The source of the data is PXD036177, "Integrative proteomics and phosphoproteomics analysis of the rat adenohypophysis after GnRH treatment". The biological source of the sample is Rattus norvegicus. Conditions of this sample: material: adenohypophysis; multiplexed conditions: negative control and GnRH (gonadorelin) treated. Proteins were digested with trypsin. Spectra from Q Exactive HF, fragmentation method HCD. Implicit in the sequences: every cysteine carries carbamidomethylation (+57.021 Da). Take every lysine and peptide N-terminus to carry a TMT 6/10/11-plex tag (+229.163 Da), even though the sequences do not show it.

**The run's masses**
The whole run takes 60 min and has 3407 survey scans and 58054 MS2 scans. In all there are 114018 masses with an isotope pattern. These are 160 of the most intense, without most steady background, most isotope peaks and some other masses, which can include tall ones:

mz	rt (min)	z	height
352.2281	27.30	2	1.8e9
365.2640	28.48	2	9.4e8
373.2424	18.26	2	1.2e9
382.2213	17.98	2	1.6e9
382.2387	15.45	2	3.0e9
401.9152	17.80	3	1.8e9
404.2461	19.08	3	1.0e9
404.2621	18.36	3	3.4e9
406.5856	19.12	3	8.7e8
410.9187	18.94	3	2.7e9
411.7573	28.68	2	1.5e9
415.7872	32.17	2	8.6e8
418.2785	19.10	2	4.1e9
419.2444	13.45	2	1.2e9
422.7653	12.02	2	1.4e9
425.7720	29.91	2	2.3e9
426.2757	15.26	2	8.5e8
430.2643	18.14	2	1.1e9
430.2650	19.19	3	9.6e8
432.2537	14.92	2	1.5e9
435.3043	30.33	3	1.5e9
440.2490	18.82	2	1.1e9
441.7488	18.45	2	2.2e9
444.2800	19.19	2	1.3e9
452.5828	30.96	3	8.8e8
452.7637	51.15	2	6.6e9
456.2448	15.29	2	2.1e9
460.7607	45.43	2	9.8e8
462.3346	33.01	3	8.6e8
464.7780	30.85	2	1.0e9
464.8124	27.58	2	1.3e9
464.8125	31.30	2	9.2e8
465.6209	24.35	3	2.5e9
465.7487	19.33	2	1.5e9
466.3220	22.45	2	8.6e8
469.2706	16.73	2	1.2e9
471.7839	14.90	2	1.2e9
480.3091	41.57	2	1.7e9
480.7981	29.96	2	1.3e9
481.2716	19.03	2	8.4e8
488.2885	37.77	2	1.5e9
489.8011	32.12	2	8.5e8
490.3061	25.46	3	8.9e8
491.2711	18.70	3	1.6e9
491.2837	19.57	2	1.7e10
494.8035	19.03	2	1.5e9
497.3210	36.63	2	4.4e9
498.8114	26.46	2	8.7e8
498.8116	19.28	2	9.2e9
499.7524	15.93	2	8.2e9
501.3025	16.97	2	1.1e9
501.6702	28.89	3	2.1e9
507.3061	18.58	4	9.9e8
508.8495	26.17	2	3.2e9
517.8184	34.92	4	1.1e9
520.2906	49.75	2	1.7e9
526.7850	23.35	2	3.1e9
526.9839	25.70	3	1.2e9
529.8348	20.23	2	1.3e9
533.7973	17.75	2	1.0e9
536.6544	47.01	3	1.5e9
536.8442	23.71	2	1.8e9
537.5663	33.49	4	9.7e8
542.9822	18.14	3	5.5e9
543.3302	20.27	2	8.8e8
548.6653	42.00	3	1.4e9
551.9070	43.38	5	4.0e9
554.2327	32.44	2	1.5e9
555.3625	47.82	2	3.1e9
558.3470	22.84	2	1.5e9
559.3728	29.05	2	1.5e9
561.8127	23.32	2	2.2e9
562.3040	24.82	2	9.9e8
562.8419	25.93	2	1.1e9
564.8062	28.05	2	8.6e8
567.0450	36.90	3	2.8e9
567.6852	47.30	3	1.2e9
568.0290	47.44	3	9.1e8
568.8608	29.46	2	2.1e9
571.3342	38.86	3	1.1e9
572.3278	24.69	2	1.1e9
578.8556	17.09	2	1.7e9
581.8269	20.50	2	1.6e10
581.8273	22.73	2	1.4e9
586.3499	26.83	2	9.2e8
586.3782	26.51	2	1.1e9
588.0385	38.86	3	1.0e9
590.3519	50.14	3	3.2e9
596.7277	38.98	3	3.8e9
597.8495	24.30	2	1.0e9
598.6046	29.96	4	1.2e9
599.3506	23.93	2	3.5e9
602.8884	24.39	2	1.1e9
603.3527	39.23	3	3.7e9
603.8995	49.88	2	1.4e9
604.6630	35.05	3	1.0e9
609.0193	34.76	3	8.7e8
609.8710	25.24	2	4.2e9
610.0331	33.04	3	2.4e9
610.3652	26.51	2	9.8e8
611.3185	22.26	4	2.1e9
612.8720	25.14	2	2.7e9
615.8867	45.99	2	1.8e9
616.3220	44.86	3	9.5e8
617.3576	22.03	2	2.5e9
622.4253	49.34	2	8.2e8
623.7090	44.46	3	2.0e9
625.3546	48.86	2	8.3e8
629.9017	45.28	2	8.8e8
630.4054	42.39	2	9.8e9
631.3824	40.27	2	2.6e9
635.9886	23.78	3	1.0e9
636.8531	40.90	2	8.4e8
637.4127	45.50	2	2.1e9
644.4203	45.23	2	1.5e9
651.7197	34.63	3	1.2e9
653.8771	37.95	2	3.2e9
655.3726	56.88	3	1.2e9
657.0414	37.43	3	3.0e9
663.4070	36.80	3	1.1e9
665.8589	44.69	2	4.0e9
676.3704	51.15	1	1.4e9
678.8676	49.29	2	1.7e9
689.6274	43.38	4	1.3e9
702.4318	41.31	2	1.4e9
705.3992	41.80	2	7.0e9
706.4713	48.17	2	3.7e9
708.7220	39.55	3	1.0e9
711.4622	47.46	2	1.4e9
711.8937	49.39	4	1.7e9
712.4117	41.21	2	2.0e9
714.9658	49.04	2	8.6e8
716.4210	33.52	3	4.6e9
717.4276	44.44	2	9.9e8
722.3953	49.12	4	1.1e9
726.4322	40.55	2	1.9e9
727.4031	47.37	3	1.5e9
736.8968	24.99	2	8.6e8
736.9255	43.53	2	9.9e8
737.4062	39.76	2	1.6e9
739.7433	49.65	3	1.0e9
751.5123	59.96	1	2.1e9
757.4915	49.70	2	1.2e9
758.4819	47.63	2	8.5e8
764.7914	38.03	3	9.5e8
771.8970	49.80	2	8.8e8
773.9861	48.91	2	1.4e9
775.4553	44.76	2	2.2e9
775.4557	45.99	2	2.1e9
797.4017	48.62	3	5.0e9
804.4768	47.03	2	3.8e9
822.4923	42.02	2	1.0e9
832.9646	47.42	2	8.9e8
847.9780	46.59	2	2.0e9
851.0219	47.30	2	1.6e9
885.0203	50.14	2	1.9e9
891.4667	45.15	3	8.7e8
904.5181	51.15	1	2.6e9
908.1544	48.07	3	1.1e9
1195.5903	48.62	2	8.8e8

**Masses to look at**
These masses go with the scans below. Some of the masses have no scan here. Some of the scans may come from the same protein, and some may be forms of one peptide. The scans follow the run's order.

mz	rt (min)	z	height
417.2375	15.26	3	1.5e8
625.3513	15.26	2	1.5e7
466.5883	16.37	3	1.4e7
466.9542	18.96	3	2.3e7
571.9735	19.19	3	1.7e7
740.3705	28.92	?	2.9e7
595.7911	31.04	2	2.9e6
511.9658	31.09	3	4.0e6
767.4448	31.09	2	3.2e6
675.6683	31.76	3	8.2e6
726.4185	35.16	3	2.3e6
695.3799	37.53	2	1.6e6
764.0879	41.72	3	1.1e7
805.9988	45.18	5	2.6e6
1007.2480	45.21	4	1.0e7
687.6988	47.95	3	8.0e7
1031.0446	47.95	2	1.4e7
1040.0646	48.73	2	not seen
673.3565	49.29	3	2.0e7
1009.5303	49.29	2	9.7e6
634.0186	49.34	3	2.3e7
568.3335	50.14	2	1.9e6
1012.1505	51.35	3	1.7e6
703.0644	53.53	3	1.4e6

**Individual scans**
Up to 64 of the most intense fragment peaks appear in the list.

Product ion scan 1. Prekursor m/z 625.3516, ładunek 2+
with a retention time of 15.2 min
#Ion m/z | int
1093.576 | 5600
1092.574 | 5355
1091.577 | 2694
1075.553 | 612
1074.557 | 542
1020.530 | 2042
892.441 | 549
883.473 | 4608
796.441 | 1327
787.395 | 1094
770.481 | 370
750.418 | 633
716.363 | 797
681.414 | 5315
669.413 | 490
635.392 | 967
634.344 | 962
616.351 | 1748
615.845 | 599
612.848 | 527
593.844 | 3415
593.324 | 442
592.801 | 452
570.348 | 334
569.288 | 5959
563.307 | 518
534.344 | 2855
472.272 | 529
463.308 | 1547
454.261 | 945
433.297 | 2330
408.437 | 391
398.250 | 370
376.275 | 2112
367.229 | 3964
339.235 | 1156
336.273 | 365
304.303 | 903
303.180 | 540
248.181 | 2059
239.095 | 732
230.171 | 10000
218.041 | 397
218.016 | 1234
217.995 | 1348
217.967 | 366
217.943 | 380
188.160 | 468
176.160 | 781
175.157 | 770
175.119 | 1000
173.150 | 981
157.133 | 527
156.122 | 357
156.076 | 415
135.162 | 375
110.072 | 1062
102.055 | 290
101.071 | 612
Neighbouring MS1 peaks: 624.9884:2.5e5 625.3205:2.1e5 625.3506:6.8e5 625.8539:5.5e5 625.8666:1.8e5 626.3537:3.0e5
Top candidate: HSDFASK, probability 0.99
Protein: Vitamin D-binding protein (Gc, P04276)
Peak annotations: H immonium (110.072) | cleaved tag (230.171) | a1 (339.235) | b1 (367.229) | y1 (376.275) | b2 (454.261) | y2 (463.308) | y3 (534.344) | b3 (569.288) | prec-H2O^2+ (616.351) | y4 (681.414) | b4 (716.363) | b5 (787.395) | y5 (796.441) | y6 (883.473)

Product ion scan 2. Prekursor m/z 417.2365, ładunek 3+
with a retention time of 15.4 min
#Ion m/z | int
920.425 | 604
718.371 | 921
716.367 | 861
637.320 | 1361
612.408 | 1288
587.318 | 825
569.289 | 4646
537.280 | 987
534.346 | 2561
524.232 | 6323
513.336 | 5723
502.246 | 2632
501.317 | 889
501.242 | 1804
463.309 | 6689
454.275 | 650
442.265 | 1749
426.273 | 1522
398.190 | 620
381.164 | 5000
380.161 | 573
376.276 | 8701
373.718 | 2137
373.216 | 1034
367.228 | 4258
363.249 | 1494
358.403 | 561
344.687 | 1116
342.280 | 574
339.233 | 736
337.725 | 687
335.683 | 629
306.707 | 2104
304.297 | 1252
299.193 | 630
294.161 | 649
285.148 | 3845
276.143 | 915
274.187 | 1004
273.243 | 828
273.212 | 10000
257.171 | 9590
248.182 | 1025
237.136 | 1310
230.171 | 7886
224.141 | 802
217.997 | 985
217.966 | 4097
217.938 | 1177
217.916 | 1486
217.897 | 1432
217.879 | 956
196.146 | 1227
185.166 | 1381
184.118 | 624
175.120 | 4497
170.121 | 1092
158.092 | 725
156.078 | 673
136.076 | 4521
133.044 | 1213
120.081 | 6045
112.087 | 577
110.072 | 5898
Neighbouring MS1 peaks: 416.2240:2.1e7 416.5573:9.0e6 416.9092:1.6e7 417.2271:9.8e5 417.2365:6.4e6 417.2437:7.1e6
Same neutral mass as scan 1, at another charge and at about the same time. The peaks in common include scan 1's b1, b3, y1, y2 and y3.
Top candidate: HSDFASK, probability 0.95
Protein: Vitamin D-binding protein (Gc, P04276)
Peak annotations: H immonium (110.072) | F immonium (120.081) | b1^2+ (184.118) | cleaved tag (230.171) | b3-H2O^2+ (276.143) | b3^2+ (285.148) | a1 (339.233) | b1 (367.228) | y1 (376.276) | y2 (463.309) | y3 (534.346) | b3 (569.289)

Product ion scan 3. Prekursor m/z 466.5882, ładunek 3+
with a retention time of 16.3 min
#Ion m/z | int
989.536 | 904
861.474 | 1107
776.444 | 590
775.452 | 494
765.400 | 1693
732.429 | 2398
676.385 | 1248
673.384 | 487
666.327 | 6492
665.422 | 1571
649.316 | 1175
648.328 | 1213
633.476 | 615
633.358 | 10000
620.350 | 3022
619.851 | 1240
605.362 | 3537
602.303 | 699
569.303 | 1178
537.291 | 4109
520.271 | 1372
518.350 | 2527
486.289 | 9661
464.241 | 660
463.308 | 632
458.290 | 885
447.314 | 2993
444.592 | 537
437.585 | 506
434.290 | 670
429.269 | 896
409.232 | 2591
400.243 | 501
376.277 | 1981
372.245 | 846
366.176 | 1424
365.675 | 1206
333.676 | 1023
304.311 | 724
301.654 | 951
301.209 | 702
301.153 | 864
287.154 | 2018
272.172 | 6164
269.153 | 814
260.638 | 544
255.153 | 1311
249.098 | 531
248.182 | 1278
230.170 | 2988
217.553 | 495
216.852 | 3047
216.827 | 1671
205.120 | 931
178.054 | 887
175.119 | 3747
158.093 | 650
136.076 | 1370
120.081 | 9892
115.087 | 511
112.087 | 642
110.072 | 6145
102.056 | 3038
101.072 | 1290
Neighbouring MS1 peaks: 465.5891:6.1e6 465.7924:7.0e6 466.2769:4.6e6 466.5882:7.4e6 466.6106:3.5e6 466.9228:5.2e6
Top candidate: AAGGFVEQHPR, probability 0.99
Protein: Multimerin 2 (Mmrn2, A0A8I6GHU7)
Peak annotations: Q immonium (101.072) | E immonium (102.056) | H immonium (110.072) | R-NH3 immonium (112.087) | F immonium (120.081) | y1-NH3 (158.093) | y1 (175.119) | y3^2+ (205.120) | cleaved tag (230.170) | y4-NH3^2+ (260.638) | y4^2+ (269.153) | y2 (272.172) | b1 (301.209) | y5^2+ (333.676) | b2 (372.245) | y3 (409.232) | b3 (429.269) | b4 (486.289) | y4-NH3 (520.271) | y4 (537.291) | a5 (605.362) | b5 (633.358) | y5-H2O (648.328) | y5-NH3 (649.316) | y5 (666.327) | b6 (732.429) | y6 (765.400) | b7 (861.474) | b8 (989.536)

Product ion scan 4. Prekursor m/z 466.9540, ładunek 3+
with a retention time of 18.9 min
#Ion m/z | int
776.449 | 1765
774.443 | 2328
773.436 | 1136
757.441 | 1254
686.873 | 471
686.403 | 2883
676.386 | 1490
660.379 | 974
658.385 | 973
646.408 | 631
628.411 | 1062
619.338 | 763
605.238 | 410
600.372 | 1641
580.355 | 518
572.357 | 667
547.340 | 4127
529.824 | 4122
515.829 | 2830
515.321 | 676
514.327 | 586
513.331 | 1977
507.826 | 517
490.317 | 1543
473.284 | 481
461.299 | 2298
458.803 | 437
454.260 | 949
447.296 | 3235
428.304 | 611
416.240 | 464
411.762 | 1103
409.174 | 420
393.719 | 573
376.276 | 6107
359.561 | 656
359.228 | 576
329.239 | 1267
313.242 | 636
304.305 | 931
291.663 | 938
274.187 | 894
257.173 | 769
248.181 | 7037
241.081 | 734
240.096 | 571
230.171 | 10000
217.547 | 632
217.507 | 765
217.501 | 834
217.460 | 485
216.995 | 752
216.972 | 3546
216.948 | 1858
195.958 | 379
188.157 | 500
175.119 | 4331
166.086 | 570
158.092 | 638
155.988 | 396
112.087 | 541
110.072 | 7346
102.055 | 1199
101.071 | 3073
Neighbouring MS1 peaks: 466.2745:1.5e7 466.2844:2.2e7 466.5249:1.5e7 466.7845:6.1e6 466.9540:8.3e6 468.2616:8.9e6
Top candidate: VVGSNISHK, probability 0.99
Protein: Ig-like domain-containing protein (A0ABK0LXE8)
Peak annotations: H immonium (110.072) | cleaved tag (230.171) | y2^2+ (257.173) | b1 (329.239) | y1 (376.276) | b2 (428.304) | y2 (513.331) | b4 (572.357) | y3 (600.372) | b5 (686.403)

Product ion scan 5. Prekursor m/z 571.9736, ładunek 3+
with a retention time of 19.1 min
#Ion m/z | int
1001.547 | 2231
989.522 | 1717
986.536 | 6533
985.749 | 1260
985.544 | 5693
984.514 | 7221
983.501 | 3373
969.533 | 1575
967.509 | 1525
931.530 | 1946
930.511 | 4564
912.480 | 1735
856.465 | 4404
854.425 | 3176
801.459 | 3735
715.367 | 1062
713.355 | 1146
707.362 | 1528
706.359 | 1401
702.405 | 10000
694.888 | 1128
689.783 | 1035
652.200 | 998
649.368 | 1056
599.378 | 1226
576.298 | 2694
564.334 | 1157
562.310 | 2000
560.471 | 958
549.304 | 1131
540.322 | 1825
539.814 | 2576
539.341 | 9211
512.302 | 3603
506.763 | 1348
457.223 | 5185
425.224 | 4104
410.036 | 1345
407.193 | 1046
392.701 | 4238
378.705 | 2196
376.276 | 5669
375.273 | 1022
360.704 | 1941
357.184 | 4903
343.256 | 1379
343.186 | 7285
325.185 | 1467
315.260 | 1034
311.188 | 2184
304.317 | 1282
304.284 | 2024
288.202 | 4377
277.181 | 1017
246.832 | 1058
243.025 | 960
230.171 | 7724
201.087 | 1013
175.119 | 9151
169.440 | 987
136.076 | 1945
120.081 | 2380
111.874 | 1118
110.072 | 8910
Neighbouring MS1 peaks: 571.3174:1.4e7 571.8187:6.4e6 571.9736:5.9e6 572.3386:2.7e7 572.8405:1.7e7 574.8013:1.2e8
Top candidate: AM[Oxidation]QHAEVYYK, probability 0.99
Protein: Polysaccharide biosynthesis domain containing 1 (Pbdc1, G3V6C3)
Peak annotations: H immonium (110.072) | Y immonium (136.076) | int AE (201.087) | cleaved tag (230.171) | y3-NH3^2+ (343.186) | b4^2+ (357.184) | y1 (376.276) | b5^2+ (392.701) | b6^2+ (457.223) | b7^2+ (506.763) | b3-CH4SO (512.302) | y2 (539.341) | b3 (576.298) | y3 (702.405) | y9^2+ (707.362) | b4 (713.355) | y4 (801.459) | y5 (930.511) | y6-NH3 (984.514) | y6 (1001.547)

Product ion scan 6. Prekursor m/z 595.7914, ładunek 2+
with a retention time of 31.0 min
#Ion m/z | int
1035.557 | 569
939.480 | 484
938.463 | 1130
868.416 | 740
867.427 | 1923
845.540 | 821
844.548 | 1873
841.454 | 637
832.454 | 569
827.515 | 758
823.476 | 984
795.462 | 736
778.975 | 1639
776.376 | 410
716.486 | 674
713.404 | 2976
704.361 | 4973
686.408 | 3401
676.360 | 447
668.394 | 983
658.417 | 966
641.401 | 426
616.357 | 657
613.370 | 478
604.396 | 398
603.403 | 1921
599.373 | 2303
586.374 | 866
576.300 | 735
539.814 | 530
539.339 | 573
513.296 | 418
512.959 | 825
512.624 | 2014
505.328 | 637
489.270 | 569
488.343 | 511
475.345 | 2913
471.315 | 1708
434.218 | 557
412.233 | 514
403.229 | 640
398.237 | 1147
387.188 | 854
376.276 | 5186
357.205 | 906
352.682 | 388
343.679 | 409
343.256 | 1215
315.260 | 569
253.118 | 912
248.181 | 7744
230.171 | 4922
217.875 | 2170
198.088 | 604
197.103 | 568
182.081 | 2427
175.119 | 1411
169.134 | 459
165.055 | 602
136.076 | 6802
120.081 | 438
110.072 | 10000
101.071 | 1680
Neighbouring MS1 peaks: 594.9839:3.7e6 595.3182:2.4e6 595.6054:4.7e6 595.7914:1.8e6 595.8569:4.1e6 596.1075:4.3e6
Top candidate: VCSQYAAY, probability 0.99
Protein: Vitamin D-binding protein (Gc, P04276)
Peak annotations: Q immonium (101.071) | Y immonium (136.076) | y1 (182.081) | cleaved tag (230.171) | y2 (253.118) | b2 (489.270) | b3 (576.300) | b4 (704.361) | b5 (867.427) | b6 (938.463)

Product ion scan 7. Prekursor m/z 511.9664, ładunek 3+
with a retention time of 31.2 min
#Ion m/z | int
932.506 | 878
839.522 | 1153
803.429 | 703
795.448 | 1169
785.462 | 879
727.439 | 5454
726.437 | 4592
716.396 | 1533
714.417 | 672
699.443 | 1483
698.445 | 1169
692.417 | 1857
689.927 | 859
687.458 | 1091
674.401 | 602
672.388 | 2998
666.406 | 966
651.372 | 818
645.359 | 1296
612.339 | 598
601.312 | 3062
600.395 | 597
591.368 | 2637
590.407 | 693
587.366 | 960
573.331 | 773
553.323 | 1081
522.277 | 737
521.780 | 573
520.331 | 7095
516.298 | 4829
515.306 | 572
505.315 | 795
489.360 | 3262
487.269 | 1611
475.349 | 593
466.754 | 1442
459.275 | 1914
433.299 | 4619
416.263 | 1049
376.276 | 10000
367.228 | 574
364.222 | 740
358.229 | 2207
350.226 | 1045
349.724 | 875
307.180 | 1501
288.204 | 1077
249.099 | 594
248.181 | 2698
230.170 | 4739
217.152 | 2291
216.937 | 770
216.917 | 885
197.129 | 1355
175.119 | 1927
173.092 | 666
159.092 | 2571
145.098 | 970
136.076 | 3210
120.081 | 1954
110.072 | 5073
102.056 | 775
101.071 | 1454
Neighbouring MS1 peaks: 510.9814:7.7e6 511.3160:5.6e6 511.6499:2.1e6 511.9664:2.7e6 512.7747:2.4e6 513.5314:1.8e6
Top candidate: QTWASNQLK, probability 0.99
Protein: Ig-like domain-containing protein (A0ABK0LXE8)
Peak annotations: Q immonium (101.071) | W immonium (159.092) | cleaved tag (230.170) | b1 (358.229) | y1 (376.276) | b2 (459.275) | y2 (489.360) | y3-NH3 (600.395) | b3 (645.359) | b4 (716.396) | b5 (803.429)
Looks chimeric with: QENLSWQHELHQLR (4+), giving y1 (175.119) | y2 (288.204) | y3 (416.263) | b2 (487.269) | y4 (553.323) | b3 (601.312) | y5 (666.406) | y6 (795.448) | y7 (932.506)

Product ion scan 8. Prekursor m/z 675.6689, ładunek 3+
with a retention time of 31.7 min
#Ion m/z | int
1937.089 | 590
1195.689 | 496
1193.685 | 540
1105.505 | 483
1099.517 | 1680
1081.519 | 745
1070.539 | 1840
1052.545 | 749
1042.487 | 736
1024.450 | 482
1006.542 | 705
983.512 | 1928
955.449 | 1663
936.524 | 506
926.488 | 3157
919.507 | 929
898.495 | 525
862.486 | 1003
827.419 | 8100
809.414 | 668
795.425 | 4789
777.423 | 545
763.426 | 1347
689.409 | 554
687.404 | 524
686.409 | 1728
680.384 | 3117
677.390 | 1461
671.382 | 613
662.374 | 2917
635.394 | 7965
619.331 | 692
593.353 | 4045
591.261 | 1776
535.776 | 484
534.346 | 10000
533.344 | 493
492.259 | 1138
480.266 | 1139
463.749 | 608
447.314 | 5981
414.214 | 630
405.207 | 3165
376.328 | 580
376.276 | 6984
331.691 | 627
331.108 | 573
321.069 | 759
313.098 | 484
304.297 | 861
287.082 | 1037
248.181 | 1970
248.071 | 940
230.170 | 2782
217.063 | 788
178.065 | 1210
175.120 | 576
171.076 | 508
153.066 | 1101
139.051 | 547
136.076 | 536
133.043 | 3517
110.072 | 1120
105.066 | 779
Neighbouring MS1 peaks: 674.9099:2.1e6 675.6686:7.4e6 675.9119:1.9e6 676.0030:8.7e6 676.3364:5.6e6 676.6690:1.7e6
Top candidate: SYLSM[Oxidation]VGSCCTSAK, probability 0.99
Protein: Vitamin D-binding protein (Gc, P04276)
Peak annotations: C(cam) immonium (133.043) | Y immonium (136.076) | cleaved tag (230.170) | int SC (248.071) | int CC (321.069) | y1 (376.276) | y2 (447.314) | b2 (480.266) | y3 (534.346) | b3 (593.353) | y4 (635.394) | b4-H2O (662.374) | b4 (680.384) | y5 (795.425) | b5-H2O (809.414) | b5 (827.419) | b6-CH4SO (862.486) | a6 (898.495) | b7-CH4SO (919.507) | b6 (926.488) | y6 (955.449) | b7 (983.512) | b8-CH4SO (1006.542) | y7 (1042.487) | b8 (1070.539) | y8 (1099.517)

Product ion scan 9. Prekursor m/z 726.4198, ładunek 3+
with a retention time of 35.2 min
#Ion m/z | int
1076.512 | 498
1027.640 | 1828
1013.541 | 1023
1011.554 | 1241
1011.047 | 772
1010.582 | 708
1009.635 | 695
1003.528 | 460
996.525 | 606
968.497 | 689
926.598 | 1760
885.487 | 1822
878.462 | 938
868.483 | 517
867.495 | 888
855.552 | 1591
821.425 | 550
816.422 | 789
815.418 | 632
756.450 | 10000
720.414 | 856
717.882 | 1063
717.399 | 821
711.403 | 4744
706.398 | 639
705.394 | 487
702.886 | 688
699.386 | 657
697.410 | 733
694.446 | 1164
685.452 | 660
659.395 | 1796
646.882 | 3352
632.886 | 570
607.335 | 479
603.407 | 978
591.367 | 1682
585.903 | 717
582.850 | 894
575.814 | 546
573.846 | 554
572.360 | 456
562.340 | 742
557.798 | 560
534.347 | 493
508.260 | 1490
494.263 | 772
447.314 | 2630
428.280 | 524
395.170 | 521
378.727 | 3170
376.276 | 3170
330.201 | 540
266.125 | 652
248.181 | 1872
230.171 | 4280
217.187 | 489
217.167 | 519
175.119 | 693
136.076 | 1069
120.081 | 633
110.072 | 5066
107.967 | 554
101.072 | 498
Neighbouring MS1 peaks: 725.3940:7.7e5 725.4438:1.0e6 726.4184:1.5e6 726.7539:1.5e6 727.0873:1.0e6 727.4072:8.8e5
Top candidate: TLQLAVATHQEPPDAK, probability 0.99
Protein: Dedicator of cytokinesis 8 (Dock8, A0A8I6A829)
Peak annotations: Q immonium (101.072) | H immonium (110.072) | cleaved tag (230.171) | int HQ (266.125) | y4^2+ (330.201) | y1 (376.276) | y5^2+ (378.727) | int HQE (395.170) | y2 (447.314) | y3 (562.340) | b3 (572.360) | b9-H2O^2+ (573.846) | y8^2+ (575.814) | b9^2+ (582.850) | b10^2+ (646.882) | y4 (659.395) | b4 (685.452) | b11-NH3^2+ (702.886) | b11^2+ (711.403) | prec-H2O^3+ (720.414) | y5 (756.450) | b6 (855.552) | y6 (885.487) | b7 (926.598) | y7-NH3 (996.525) | b8-H2O (1009.635) | y7 (1013.541) | b8 (1027.640)

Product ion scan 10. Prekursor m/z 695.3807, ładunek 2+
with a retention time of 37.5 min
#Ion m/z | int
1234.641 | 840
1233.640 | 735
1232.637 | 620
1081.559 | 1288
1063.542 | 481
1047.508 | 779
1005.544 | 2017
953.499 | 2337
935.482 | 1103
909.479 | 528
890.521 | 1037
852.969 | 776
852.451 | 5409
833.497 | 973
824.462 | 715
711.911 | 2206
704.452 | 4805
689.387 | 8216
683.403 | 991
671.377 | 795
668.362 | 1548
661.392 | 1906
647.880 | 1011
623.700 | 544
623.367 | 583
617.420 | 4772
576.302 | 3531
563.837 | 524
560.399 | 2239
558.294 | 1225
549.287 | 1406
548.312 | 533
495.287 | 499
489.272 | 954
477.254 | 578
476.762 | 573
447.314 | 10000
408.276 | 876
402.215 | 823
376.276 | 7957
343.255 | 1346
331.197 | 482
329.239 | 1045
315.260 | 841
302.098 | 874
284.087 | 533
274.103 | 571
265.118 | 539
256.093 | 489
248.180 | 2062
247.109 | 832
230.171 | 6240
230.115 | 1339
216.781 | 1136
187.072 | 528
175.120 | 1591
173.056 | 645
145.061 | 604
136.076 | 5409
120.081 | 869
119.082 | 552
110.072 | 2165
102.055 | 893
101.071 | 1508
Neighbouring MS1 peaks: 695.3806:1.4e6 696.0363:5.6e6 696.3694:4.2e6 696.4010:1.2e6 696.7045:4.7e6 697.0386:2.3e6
Top candidate: IFHLEVCSR, probability 0.90
Protein: RCG55706 (Stam, A0A0G2K9W6)
Peak annotations: E immonium (102.055) | H immonium (110.072) | F immonium (120.081) | y1 (175.120) | cleaved tag (230.171) | a1 (315.260) | b1 (343.255) | y8 (1047.508)

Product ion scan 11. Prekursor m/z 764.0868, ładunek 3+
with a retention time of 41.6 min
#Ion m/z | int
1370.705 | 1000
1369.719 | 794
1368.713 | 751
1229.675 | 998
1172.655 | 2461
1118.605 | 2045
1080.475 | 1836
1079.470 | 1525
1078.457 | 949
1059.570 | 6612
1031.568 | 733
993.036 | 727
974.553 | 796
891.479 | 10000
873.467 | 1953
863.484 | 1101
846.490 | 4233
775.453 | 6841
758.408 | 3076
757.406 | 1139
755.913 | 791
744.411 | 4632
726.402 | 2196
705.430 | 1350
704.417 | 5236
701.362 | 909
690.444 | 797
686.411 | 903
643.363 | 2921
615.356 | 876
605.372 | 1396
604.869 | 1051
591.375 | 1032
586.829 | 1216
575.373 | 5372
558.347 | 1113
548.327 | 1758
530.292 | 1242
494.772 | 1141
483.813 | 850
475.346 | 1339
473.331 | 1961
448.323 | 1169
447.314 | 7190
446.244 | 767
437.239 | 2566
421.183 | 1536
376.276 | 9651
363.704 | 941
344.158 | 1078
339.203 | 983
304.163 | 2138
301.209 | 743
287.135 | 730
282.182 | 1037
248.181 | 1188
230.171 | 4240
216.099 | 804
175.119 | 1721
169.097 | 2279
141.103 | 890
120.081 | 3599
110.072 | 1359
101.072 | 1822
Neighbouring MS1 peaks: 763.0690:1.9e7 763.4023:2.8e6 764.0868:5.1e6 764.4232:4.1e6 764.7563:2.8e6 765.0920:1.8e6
Top candidate: EQGVTFPAIGSQAAEQAK, probability 0.99
Protein: RCG55706 (Stam, A0A0G2K9W6)
Peak annotations: Q immonium (101.072) | F immonium (120.081) | int PA-CO (141.103) | int PA (169.097) | int SQ (216.099) | cleaved tag (230.171) | int PAI (282.182) | int SQA (287.135) | int PAIG (339.203) | int GSQA (344.158) | y1 (376.276) | y2 (447.314) | y3-NH3 (558.347) | y3 (575.373) | b4 (643.363) | y4-H2O (686.411) | y4 (704.417) | b5-H2O (726.402) | b5 (744.411) | prec-NH3^3+ (758.408) | y5 (775.453) | y6 (846.490) | a6 (863.484) | b6-H2O (873.467) | b6 (891.479) | y7 (974.553) | a8 (1031.568) | b8 (1059.570) | y9 (1118.605) | b9 (1172.655) | b10 (1229.675)

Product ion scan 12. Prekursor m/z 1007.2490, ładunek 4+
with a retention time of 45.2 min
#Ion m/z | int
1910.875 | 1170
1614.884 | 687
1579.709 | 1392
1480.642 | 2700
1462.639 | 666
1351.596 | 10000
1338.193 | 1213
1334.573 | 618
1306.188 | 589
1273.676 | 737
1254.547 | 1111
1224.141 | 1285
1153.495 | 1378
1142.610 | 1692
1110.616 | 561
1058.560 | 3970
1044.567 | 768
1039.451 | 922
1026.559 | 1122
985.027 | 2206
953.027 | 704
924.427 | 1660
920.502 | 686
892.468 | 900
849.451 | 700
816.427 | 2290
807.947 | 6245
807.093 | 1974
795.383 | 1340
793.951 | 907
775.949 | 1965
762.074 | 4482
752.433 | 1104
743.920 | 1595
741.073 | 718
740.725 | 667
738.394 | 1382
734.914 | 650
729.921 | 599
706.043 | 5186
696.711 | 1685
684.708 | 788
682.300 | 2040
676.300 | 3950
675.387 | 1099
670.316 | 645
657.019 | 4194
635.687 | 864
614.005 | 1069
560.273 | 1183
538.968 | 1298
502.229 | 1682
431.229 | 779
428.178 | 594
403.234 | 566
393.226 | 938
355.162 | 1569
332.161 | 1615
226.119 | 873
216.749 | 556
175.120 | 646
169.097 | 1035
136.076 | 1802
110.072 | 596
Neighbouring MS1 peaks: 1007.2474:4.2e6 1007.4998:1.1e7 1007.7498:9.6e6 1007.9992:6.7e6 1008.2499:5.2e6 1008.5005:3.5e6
Top candidate: KLCM[Oxidation]AALSHQPQEFPAYVEPTNDEICEAFR, probability 0.99
Protein: Vitamin D-binding protein (Gc, P04276)
Peak annotations: H immonium (110.072) | Y immonium (136.076) | int PA (169.097) | y1 (175.120) | int QP (226.119) | int PAY (332.161) | int PQE (355.162) | y3 (393.226) | int PTND (428.178) | int PAYV (431.229) | int PQEF (502.229) | b10^3+ (538.968) | int PAYVE (560.273) | b12^3+ (614.005) | b13^3+ (657.019) | int PQEFPA (670.316) | b8^2+ (675.387) | y11^2+ (676.300) | y5 (682.300) | b14^3+ (706.043) | b9-H2O^2+ (734.914) | b15^3+ (738.394) | b9^2+ (743.920) | b16^3+ (762.074) | y6 (795.383) | b10^2+ (807.947) | b17^3+ (816.427) | b18^3+ (849.451) | b19^3+ (892.468) | b12^2+ (920.502) | y7 (924.427) | b13^2+ (985.027) | y8 (1039.451) | b14^2+ (1058.560) | b16^2+ (1142.610) | y9 (1153.495) | b17^2+ (1224.141) | y10 (1254.547) | b18^2+ (1273.676) | y11-NH3 (1334.573) | b19^2+ (1338.193) | y11 (1351.596) | y12-H2O (1462.639) | y12 (1480.642) | y13 (1579.709) | b10 (1614.884) | y16 (1910.875)

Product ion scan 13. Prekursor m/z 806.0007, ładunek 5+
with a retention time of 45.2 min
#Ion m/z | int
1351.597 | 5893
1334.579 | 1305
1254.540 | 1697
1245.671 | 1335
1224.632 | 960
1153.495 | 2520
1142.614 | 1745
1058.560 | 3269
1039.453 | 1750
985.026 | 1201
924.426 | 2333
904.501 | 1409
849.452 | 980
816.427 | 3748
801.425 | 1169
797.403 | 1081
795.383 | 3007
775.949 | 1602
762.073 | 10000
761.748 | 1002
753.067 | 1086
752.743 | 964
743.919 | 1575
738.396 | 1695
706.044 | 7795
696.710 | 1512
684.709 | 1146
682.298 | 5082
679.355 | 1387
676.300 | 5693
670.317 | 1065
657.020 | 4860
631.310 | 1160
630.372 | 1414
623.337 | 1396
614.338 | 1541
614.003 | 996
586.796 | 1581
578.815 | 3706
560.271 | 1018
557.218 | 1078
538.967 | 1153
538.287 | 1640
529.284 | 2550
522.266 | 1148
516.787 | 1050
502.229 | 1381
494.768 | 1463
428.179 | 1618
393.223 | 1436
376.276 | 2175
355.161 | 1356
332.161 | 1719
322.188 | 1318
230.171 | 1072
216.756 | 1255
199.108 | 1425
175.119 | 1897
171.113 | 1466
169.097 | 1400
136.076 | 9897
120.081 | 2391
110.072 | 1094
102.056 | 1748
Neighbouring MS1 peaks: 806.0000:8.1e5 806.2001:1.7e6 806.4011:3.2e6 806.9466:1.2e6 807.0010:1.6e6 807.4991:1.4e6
The same neutral mass as scan 12, in a different charge state and at about the same time. The peaks in common include scan 12's y5, y6, y7, y8, y9, y10, y11 and y11^2+.
Top candidate: KLCM[Oxidation]AALSHQPQEFPAYVEPTNDEICEAFR, probability 0.99
Protein: Vitamin D-binding protein (Gc, P04276)
Peak annotations: E immonium (102.056) | H immonium (110.072) | F immonium (120.081) | Y immonium (136.076) | int PA (169.097) | int PT-CO (171.113) | y1 (175.119) | int PT (199.108) | cleaved tag (230.171) | y2 (322.188) | int PAY (332.161) | int PQE (355.161) | y3 (393.223) | int PTND (428.179) | int PQEF (502.229) | y4 (522.266) | b10^3+ (538.967) | int PTNDE (557.218) | int PAYVE (560.271) | b12^3+ (614.003) | b12^3+ 13C (614.338) | b13^3+ (657.020) | int PQEFPA (670.317) | y11^2+ (676.300) | y5 (682.298) | b14^3+ (706.044) | b15^3+ (738.396) | b9^2+ (743.919) | b16^3+ (762.073) | y6 (795.383) | b17^3+ (816.427) | b18^3+ (849.452) | y7 (924.426) | b13^2+ (985.026) | y8 (1039.453) | b14^2+ (1058.560) | b16^2+ (1142.614) | y9 (1153.495) | y10 (1254.540) | y11-NH3 (1334.579) | y11 (1351.597)

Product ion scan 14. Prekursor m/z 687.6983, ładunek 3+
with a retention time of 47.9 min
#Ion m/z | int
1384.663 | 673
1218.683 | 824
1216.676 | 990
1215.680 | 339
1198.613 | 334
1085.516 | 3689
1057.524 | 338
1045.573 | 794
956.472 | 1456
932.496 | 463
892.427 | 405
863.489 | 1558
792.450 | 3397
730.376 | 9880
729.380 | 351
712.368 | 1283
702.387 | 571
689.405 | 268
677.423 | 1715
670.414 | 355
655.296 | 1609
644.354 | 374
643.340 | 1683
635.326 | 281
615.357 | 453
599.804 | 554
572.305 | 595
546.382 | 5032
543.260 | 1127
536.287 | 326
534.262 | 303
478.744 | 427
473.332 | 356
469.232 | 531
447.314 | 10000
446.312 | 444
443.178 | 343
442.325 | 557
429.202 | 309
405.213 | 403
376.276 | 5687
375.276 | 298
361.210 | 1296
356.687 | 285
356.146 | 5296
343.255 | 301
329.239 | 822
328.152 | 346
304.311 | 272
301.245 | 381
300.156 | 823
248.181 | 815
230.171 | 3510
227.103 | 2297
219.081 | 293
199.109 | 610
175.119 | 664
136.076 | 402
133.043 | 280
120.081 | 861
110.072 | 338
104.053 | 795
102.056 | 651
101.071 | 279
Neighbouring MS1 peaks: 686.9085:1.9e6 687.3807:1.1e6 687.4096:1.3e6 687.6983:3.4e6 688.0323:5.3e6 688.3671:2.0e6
Top candidate: MPNASPEELADMVAK, probability 0.99
Protein: Vitamin D-binding protein (Gc, P04276)
Peak annotations: E immonium (102.056) | M immonium (104.053) | int PE-CO (199.109) | int PE (227.103) | cleaved tag (230.171) | int LAD (300.156) | int PEE (356.146) | b1 (361.210) | y1 (376.276) | int SPEE (443.178) | y2 (447.314) | int PEEL (469.232) | y3 (546.382) | b3 (572.305) | b4 (643.340) | int PEELAD (655.296) | y4 (677.423) | b5-H2O (712.368) | b5 (730.376) | y5 (792.450) | y6 (863.489) | b7 (956.472) | a8 (1057.524) | b8 (1085.516) | b11 (1384.663)

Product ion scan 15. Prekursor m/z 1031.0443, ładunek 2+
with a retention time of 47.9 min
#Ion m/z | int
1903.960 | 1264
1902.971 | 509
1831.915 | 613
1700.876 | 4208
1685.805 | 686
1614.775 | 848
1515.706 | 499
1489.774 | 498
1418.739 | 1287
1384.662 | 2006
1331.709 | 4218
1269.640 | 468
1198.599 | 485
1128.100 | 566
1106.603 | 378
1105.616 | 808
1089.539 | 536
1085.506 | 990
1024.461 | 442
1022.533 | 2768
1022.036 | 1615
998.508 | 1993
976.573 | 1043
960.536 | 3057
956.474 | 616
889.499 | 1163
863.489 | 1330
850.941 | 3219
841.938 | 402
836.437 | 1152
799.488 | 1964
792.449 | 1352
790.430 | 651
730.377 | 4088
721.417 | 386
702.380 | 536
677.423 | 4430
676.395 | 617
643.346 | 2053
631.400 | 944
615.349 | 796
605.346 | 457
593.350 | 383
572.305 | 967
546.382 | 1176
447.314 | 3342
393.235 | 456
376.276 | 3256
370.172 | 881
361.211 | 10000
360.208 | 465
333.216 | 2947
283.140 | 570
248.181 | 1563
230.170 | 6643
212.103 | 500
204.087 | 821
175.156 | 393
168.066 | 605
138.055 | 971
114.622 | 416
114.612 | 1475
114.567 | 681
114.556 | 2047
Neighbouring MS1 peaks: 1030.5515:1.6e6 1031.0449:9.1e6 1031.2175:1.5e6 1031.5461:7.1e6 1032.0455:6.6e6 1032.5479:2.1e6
The same neutral mass as scan 14, at another charge and at about the same time. Shared peaks include that scan's b8, b11, y1, y2, y3, y4, y5 and y6.
Top candidate: MPNASPEELADMVAK, probability 0.99
Protein: Vitamin D-binding protein (Gc, P04276)
Peak annotations: int PN (212.103) | cleaved tag (230.170) | int PNA (283.140) | a1 (333.216) | b1 (361.211) | int PNAS (370.172) | y1 (376.276) | y2 (447.314) | y3 (546.382) | b3 (572.305) | a4 (615.349) | b4 (643.346) | y4 (677.423) | a5 (702.380) | b5 (730.377) | y5 (792.449) | y14-H2O^2+ (841.938) | y14^2+ (850.941) | y6 (863.489) | b7 (956.474) | y7 (976.573) | prec-H2O^2+ (1022.036) | prec-NH3^2+ (1022.533) | b8 (1085.506) | y8 (1105.616) | b9 (1198.599) | b10 (1269.640) | y10 (1331.709) | b11 (1384.662) | y11 (1418.739) | y12 (1489.774) | b12 (1515.706) | b13 (1614.775) | b14 (1685.805) | y14 (1700.876)

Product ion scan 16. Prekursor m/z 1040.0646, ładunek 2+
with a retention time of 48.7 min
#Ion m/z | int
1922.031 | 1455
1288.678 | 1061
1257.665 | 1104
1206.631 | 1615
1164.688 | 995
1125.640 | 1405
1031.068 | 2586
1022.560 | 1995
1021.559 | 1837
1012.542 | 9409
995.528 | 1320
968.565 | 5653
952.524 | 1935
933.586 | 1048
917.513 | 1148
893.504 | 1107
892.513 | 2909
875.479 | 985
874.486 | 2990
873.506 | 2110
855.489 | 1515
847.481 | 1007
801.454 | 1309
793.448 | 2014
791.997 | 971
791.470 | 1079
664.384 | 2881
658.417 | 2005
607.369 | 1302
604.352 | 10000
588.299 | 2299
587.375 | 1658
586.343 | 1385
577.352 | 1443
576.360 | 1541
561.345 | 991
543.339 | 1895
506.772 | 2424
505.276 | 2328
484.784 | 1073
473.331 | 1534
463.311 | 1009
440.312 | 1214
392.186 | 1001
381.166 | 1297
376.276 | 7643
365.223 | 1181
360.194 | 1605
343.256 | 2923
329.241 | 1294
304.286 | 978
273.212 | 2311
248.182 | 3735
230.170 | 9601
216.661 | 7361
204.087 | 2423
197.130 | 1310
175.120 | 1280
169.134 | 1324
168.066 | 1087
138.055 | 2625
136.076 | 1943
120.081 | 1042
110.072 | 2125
Top candidate: PLFATNPFDQDVEK, probability 0.90
Protein: RCG55706 (Stam, A0A0G2K9W6)
Peak annotations: F immonium (120.081) | cleaved tag (230.170) | y1 (376.276) | b2 (440.312) | b3 (587.375) | b4 (658.417) | y5 (847.481) | b6-H2O (855.489) | b6 (873.506) | prec-H2O^2+ (1031.068) | y8 (1206.631)

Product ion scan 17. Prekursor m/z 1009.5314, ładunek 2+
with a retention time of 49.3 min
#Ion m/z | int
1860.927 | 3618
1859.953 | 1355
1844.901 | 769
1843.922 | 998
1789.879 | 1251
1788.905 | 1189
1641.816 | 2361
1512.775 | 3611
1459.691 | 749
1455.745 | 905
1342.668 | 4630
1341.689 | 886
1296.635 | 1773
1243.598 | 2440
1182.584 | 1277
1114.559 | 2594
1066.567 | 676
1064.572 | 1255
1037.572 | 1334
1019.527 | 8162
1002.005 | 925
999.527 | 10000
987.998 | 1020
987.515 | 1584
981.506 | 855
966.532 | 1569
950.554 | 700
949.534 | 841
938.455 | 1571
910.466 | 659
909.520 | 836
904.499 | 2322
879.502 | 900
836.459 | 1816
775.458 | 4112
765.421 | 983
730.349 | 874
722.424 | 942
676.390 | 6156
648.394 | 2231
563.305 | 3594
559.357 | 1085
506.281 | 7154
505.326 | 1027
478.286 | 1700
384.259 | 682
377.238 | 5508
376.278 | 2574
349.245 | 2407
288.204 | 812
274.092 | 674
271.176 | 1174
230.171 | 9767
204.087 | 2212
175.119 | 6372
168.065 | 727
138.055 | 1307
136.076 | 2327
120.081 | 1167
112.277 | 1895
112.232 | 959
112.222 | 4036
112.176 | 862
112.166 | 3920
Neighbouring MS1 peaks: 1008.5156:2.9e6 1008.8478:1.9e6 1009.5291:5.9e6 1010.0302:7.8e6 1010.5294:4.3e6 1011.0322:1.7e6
Top candidate: FEGIVEDYNYGTLLR, probability 0.99
Protein: Polysaccharide biosynthesis domain containing 1 (Pbdc1, G3V6C3)
Peak annotations: F immonium (120.081) | Y immonium (136.076) | y1 (175.119) | cleaved tag (230.171) | y2-NH3 (271.176) | y2 (288.204) | a1 (349.245) | b1 (377.238) | y3-NH3 (384.259) | a2 (478.286) | b2 (506.281) | y5 (559.357) | b3 (563.305) | a4 (648.394) | b4 (676.390) | y6 (722.424) | b5 (775.458) | y7 (836.459) | b6 (904.499) | y8 (999.527) | b7 (1019.527) | y9 (1114.559) | b8 (1182.584) | y10 (1243.598) | b9 (1296.635) | y11 (1342.668) | y12 (1455.745) | b10 (1459.691) | y13 (1512.775) | y14 (1641.816) | b14 (1843.922)
Looks chimeric with: LCYVALDFEQEM[Oxidation]ATAASSSSLEK (3+), giving y1 (376.278) | b4 (765.421) | y6 (879.502) | b6 (949.534) | y7 (966.532) | y8 (1037.572) | b7 (1064.572)

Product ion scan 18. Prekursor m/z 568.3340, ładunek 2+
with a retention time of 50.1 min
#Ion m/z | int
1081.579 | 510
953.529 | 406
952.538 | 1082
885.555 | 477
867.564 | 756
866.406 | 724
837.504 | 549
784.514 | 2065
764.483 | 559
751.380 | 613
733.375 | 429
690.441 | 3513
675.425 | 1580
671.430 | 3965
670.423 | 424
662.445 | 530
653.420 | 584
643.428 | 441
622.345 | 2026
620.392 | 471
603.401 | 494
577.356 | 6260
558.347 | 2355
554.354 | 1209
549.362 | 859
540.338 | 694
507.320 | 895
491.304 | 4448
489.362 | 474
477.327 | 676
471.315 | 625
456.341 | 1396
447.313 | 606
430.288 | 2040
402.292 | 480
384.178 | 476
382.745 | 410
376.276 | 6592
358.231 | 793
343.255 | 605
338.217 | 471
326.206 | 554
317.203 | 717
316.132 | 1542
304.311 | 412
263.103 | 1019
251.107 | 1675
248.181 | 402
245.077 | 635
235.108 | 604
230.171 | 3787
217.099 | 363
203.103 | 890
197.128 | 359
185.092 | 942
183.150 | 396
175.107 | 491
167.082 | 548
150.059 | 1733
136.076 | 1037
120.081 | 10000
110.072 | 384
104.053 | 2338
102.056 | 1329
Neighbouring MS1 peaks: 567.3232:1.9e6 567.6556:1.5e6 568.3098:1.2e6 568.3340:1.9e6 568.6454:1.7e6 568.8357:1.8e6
Top candidate: QLSLLTTM, probability 0.99
Protein: a variant or close relative of Vitamin D-binding protein (Gc, P04276)
Peak annotations: M immonium (104.053) | y1 (150.059) | cleaved tag (230.171) | y2 (251.107) | b1 (358.231) | b2 (471.315) | b3-H2O (540.338) | b3 (558.347) | b4-H2O (653.420) | b4 (671.430) | b5 (784.514) | b6 (885.555)

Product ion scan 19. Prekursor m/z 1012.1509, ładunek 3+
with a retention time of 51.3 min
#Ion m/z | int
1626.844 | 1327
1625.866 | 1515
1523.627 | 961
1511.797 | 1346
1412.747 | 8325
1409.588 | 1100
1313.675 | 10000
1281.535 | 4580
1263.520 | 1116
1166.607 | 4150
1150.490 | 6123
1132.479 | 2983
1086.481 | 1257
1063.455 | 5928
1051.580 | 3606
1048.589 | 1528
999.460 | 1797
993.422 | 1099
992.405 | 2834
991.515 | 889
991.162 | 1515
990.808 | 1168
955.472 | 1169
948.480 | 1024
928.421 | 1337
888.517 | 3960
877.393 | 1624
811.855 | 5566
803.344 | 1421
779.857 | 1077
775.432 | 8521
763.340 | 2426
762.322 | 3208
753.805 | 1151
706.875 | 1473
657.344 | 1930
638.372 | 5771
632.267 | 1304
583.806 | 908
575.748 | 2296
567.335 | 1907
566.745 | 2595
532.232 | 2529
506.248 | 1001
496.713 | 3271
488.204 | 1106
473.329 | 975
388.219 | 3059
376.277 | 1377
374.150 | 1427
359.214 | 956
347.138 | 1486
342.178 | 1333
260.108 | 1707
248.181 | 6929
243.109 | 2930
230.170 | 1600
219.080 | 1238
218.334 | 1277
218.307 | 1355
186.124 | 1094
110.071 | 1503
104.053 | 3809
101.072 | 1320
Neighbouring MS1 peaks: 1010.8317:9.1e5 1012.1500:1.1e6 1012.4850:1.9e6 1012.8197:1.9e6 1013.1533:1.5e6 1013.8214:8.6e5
Top candidate: not identified

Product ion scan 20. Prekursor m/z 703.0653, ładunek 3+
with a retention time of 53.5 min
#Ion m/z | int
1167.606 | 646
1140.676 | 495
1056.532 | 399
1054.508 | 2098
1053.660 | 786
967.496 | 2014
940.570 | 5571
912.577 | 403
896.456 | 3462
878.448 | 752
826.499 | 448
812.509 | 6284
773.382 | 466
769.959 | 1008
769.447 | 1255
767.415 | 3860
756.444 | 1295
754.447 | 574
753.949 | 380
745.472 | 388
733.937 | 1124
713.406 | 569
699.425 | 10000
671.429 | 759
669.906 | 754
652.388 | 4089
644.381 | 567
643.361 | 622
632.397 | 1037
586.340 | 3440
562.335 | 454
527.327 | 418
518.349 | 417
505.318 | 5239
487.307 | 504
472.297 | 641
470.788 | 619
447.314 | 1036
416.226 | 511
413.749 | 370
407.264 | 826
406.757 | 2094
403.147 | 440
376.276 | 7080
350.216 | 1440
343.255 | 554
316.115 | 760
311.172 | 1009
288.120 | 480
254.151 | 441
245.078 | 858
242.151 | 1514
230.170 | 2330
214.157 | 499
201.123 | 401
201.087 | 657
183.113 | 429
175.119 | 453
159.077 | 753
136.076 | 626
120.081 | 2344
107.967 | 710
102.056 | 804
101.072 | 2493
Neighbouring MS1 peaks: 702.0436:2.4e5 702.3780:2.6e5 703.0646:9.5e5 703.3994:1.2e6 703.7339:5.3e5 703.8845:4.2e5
Top candidate: LENLLQLSAEDFEK, probability 0.99
Protein: Dedicator of cytokinesis 8 (Dock8, A0A8I6A829)
Peak annotations: Q immonium (101.072) | E immonium (102.056) | F immonium (120.081) | int SA (159.077) | int LS-H2O (183.113) | int AE (201.087) | int LS (201.123) | int LQ-CO (214.157) | cleaved tag (230.170) | int LQ (242.151) | int ED (245.078) | int SAE (288.120) | int AED (316.115) | b1 (343.255) | y1 (376.276) | int SAED (403.147) | b2 (472.297) | y2-H2O (487.307) | y2 (505.318) | b3 (586.340) | y3 (652.388) | a4 (671.429) | b4 (699.425) | y4 (767.415) | b5 (812.509) | y5-H2O (878.448) | y5 (896.456) | a6 (912.577) | b6 (940.570) | y6 (967.496) | b7 (1053.660) | b8 (1140.676) | y8 (1167.606)

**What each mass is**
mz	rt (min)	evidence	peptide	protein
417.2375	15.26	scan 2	HSDFASK	Gc
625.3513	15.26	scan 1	HSDFASK	Gc
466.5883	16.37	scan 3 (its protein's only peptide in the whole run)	AAGGFVEQHPR	Mmrn2 (rests on one peptide)
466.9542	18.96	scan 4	VVGSNISHK	Ig-like domain-containing protein (A0ABK0LXE8)
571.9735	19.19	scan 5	AM[Oxidation]QHAEVYYK	Pbdc1
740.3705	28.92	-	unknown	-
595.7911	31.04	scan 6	VCSQYAAY	Gc
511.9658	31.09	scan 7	QTWASNQLK	Ig-like domain-containing protein (A0ABK0LXE8)
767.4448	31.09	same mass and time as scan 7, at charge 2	QTWASNQLK	Ig-like domain-containing protein (A0ABK0LXE8)
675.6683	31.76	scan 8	SYLSM[Oxidation]VGSCCTSAK	Gc
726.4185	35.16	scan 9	TLQLAVATHQEPPDAK	Dock8
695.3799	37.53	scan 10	IFHLEVCSR	Stam
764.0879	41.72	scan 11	EQGVTFPAIGSQAAEQAK	Stam
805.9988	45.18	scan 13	KLCM[Oxidation]AALSHQPQEFPAYVEPTNDEICEAFR	Gc
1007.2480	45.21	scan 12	KLCM[Oxidation]AALSHQPQEFPAYVEPTNDEICEAFR	Gc
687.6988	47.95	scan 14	MPNASPEELADMVAK	Gc
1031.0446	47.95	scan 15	MPNASPEELADMVAK	Gc
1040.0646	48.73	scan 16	PLFATNPFDQDVEK	Stam
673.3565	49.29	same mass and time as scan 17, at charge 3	FEGIVEDYNYGTLLR	Pbdc1
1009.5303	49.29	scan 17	FEGIVEDYNYGTLLR	Pbdc1
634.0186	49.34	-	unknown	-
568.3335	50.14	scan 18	QLSLLTTM	a variant or close relative of Gc
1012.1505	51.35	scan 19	unknown	-
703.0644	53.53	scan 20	LENLLQLSAEDFEK	Dock8

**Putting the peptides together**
- Scans 1, 2, 6, 8, 12, 13, 14, 15 and 18: 6 peptides of Vitamin D-binding protein (Gc, P04276) or of its close relatives.
- Scans 4 and 7: 2 peptides of Ig-like domain-containing protein (A0ABK0LXE8). These scans cover residues 186-194 and 213-221 of its 297 residues.
- Scans 5 and 17: 2 peptides of Polysaccharide biosynthesis domain containing 1 (Pbdc1, G3V6C3). These scans cover residues 43-52 and 108-122 of its 228 residues.
- Scans 9 and 20: 2 peptides of Dedicator of cytokinesis 8 (Dock8, A0A8I6A829). These scans cover residues 214-227 and 1959-1974 of its 2102 residues.
- Scans 10, 11 and 16: 3 peptides of RCG55706 (Stam, A0A0G2K9W6). These scans cover residues 2-15, 79-87 and 137-154 of its 547 residues.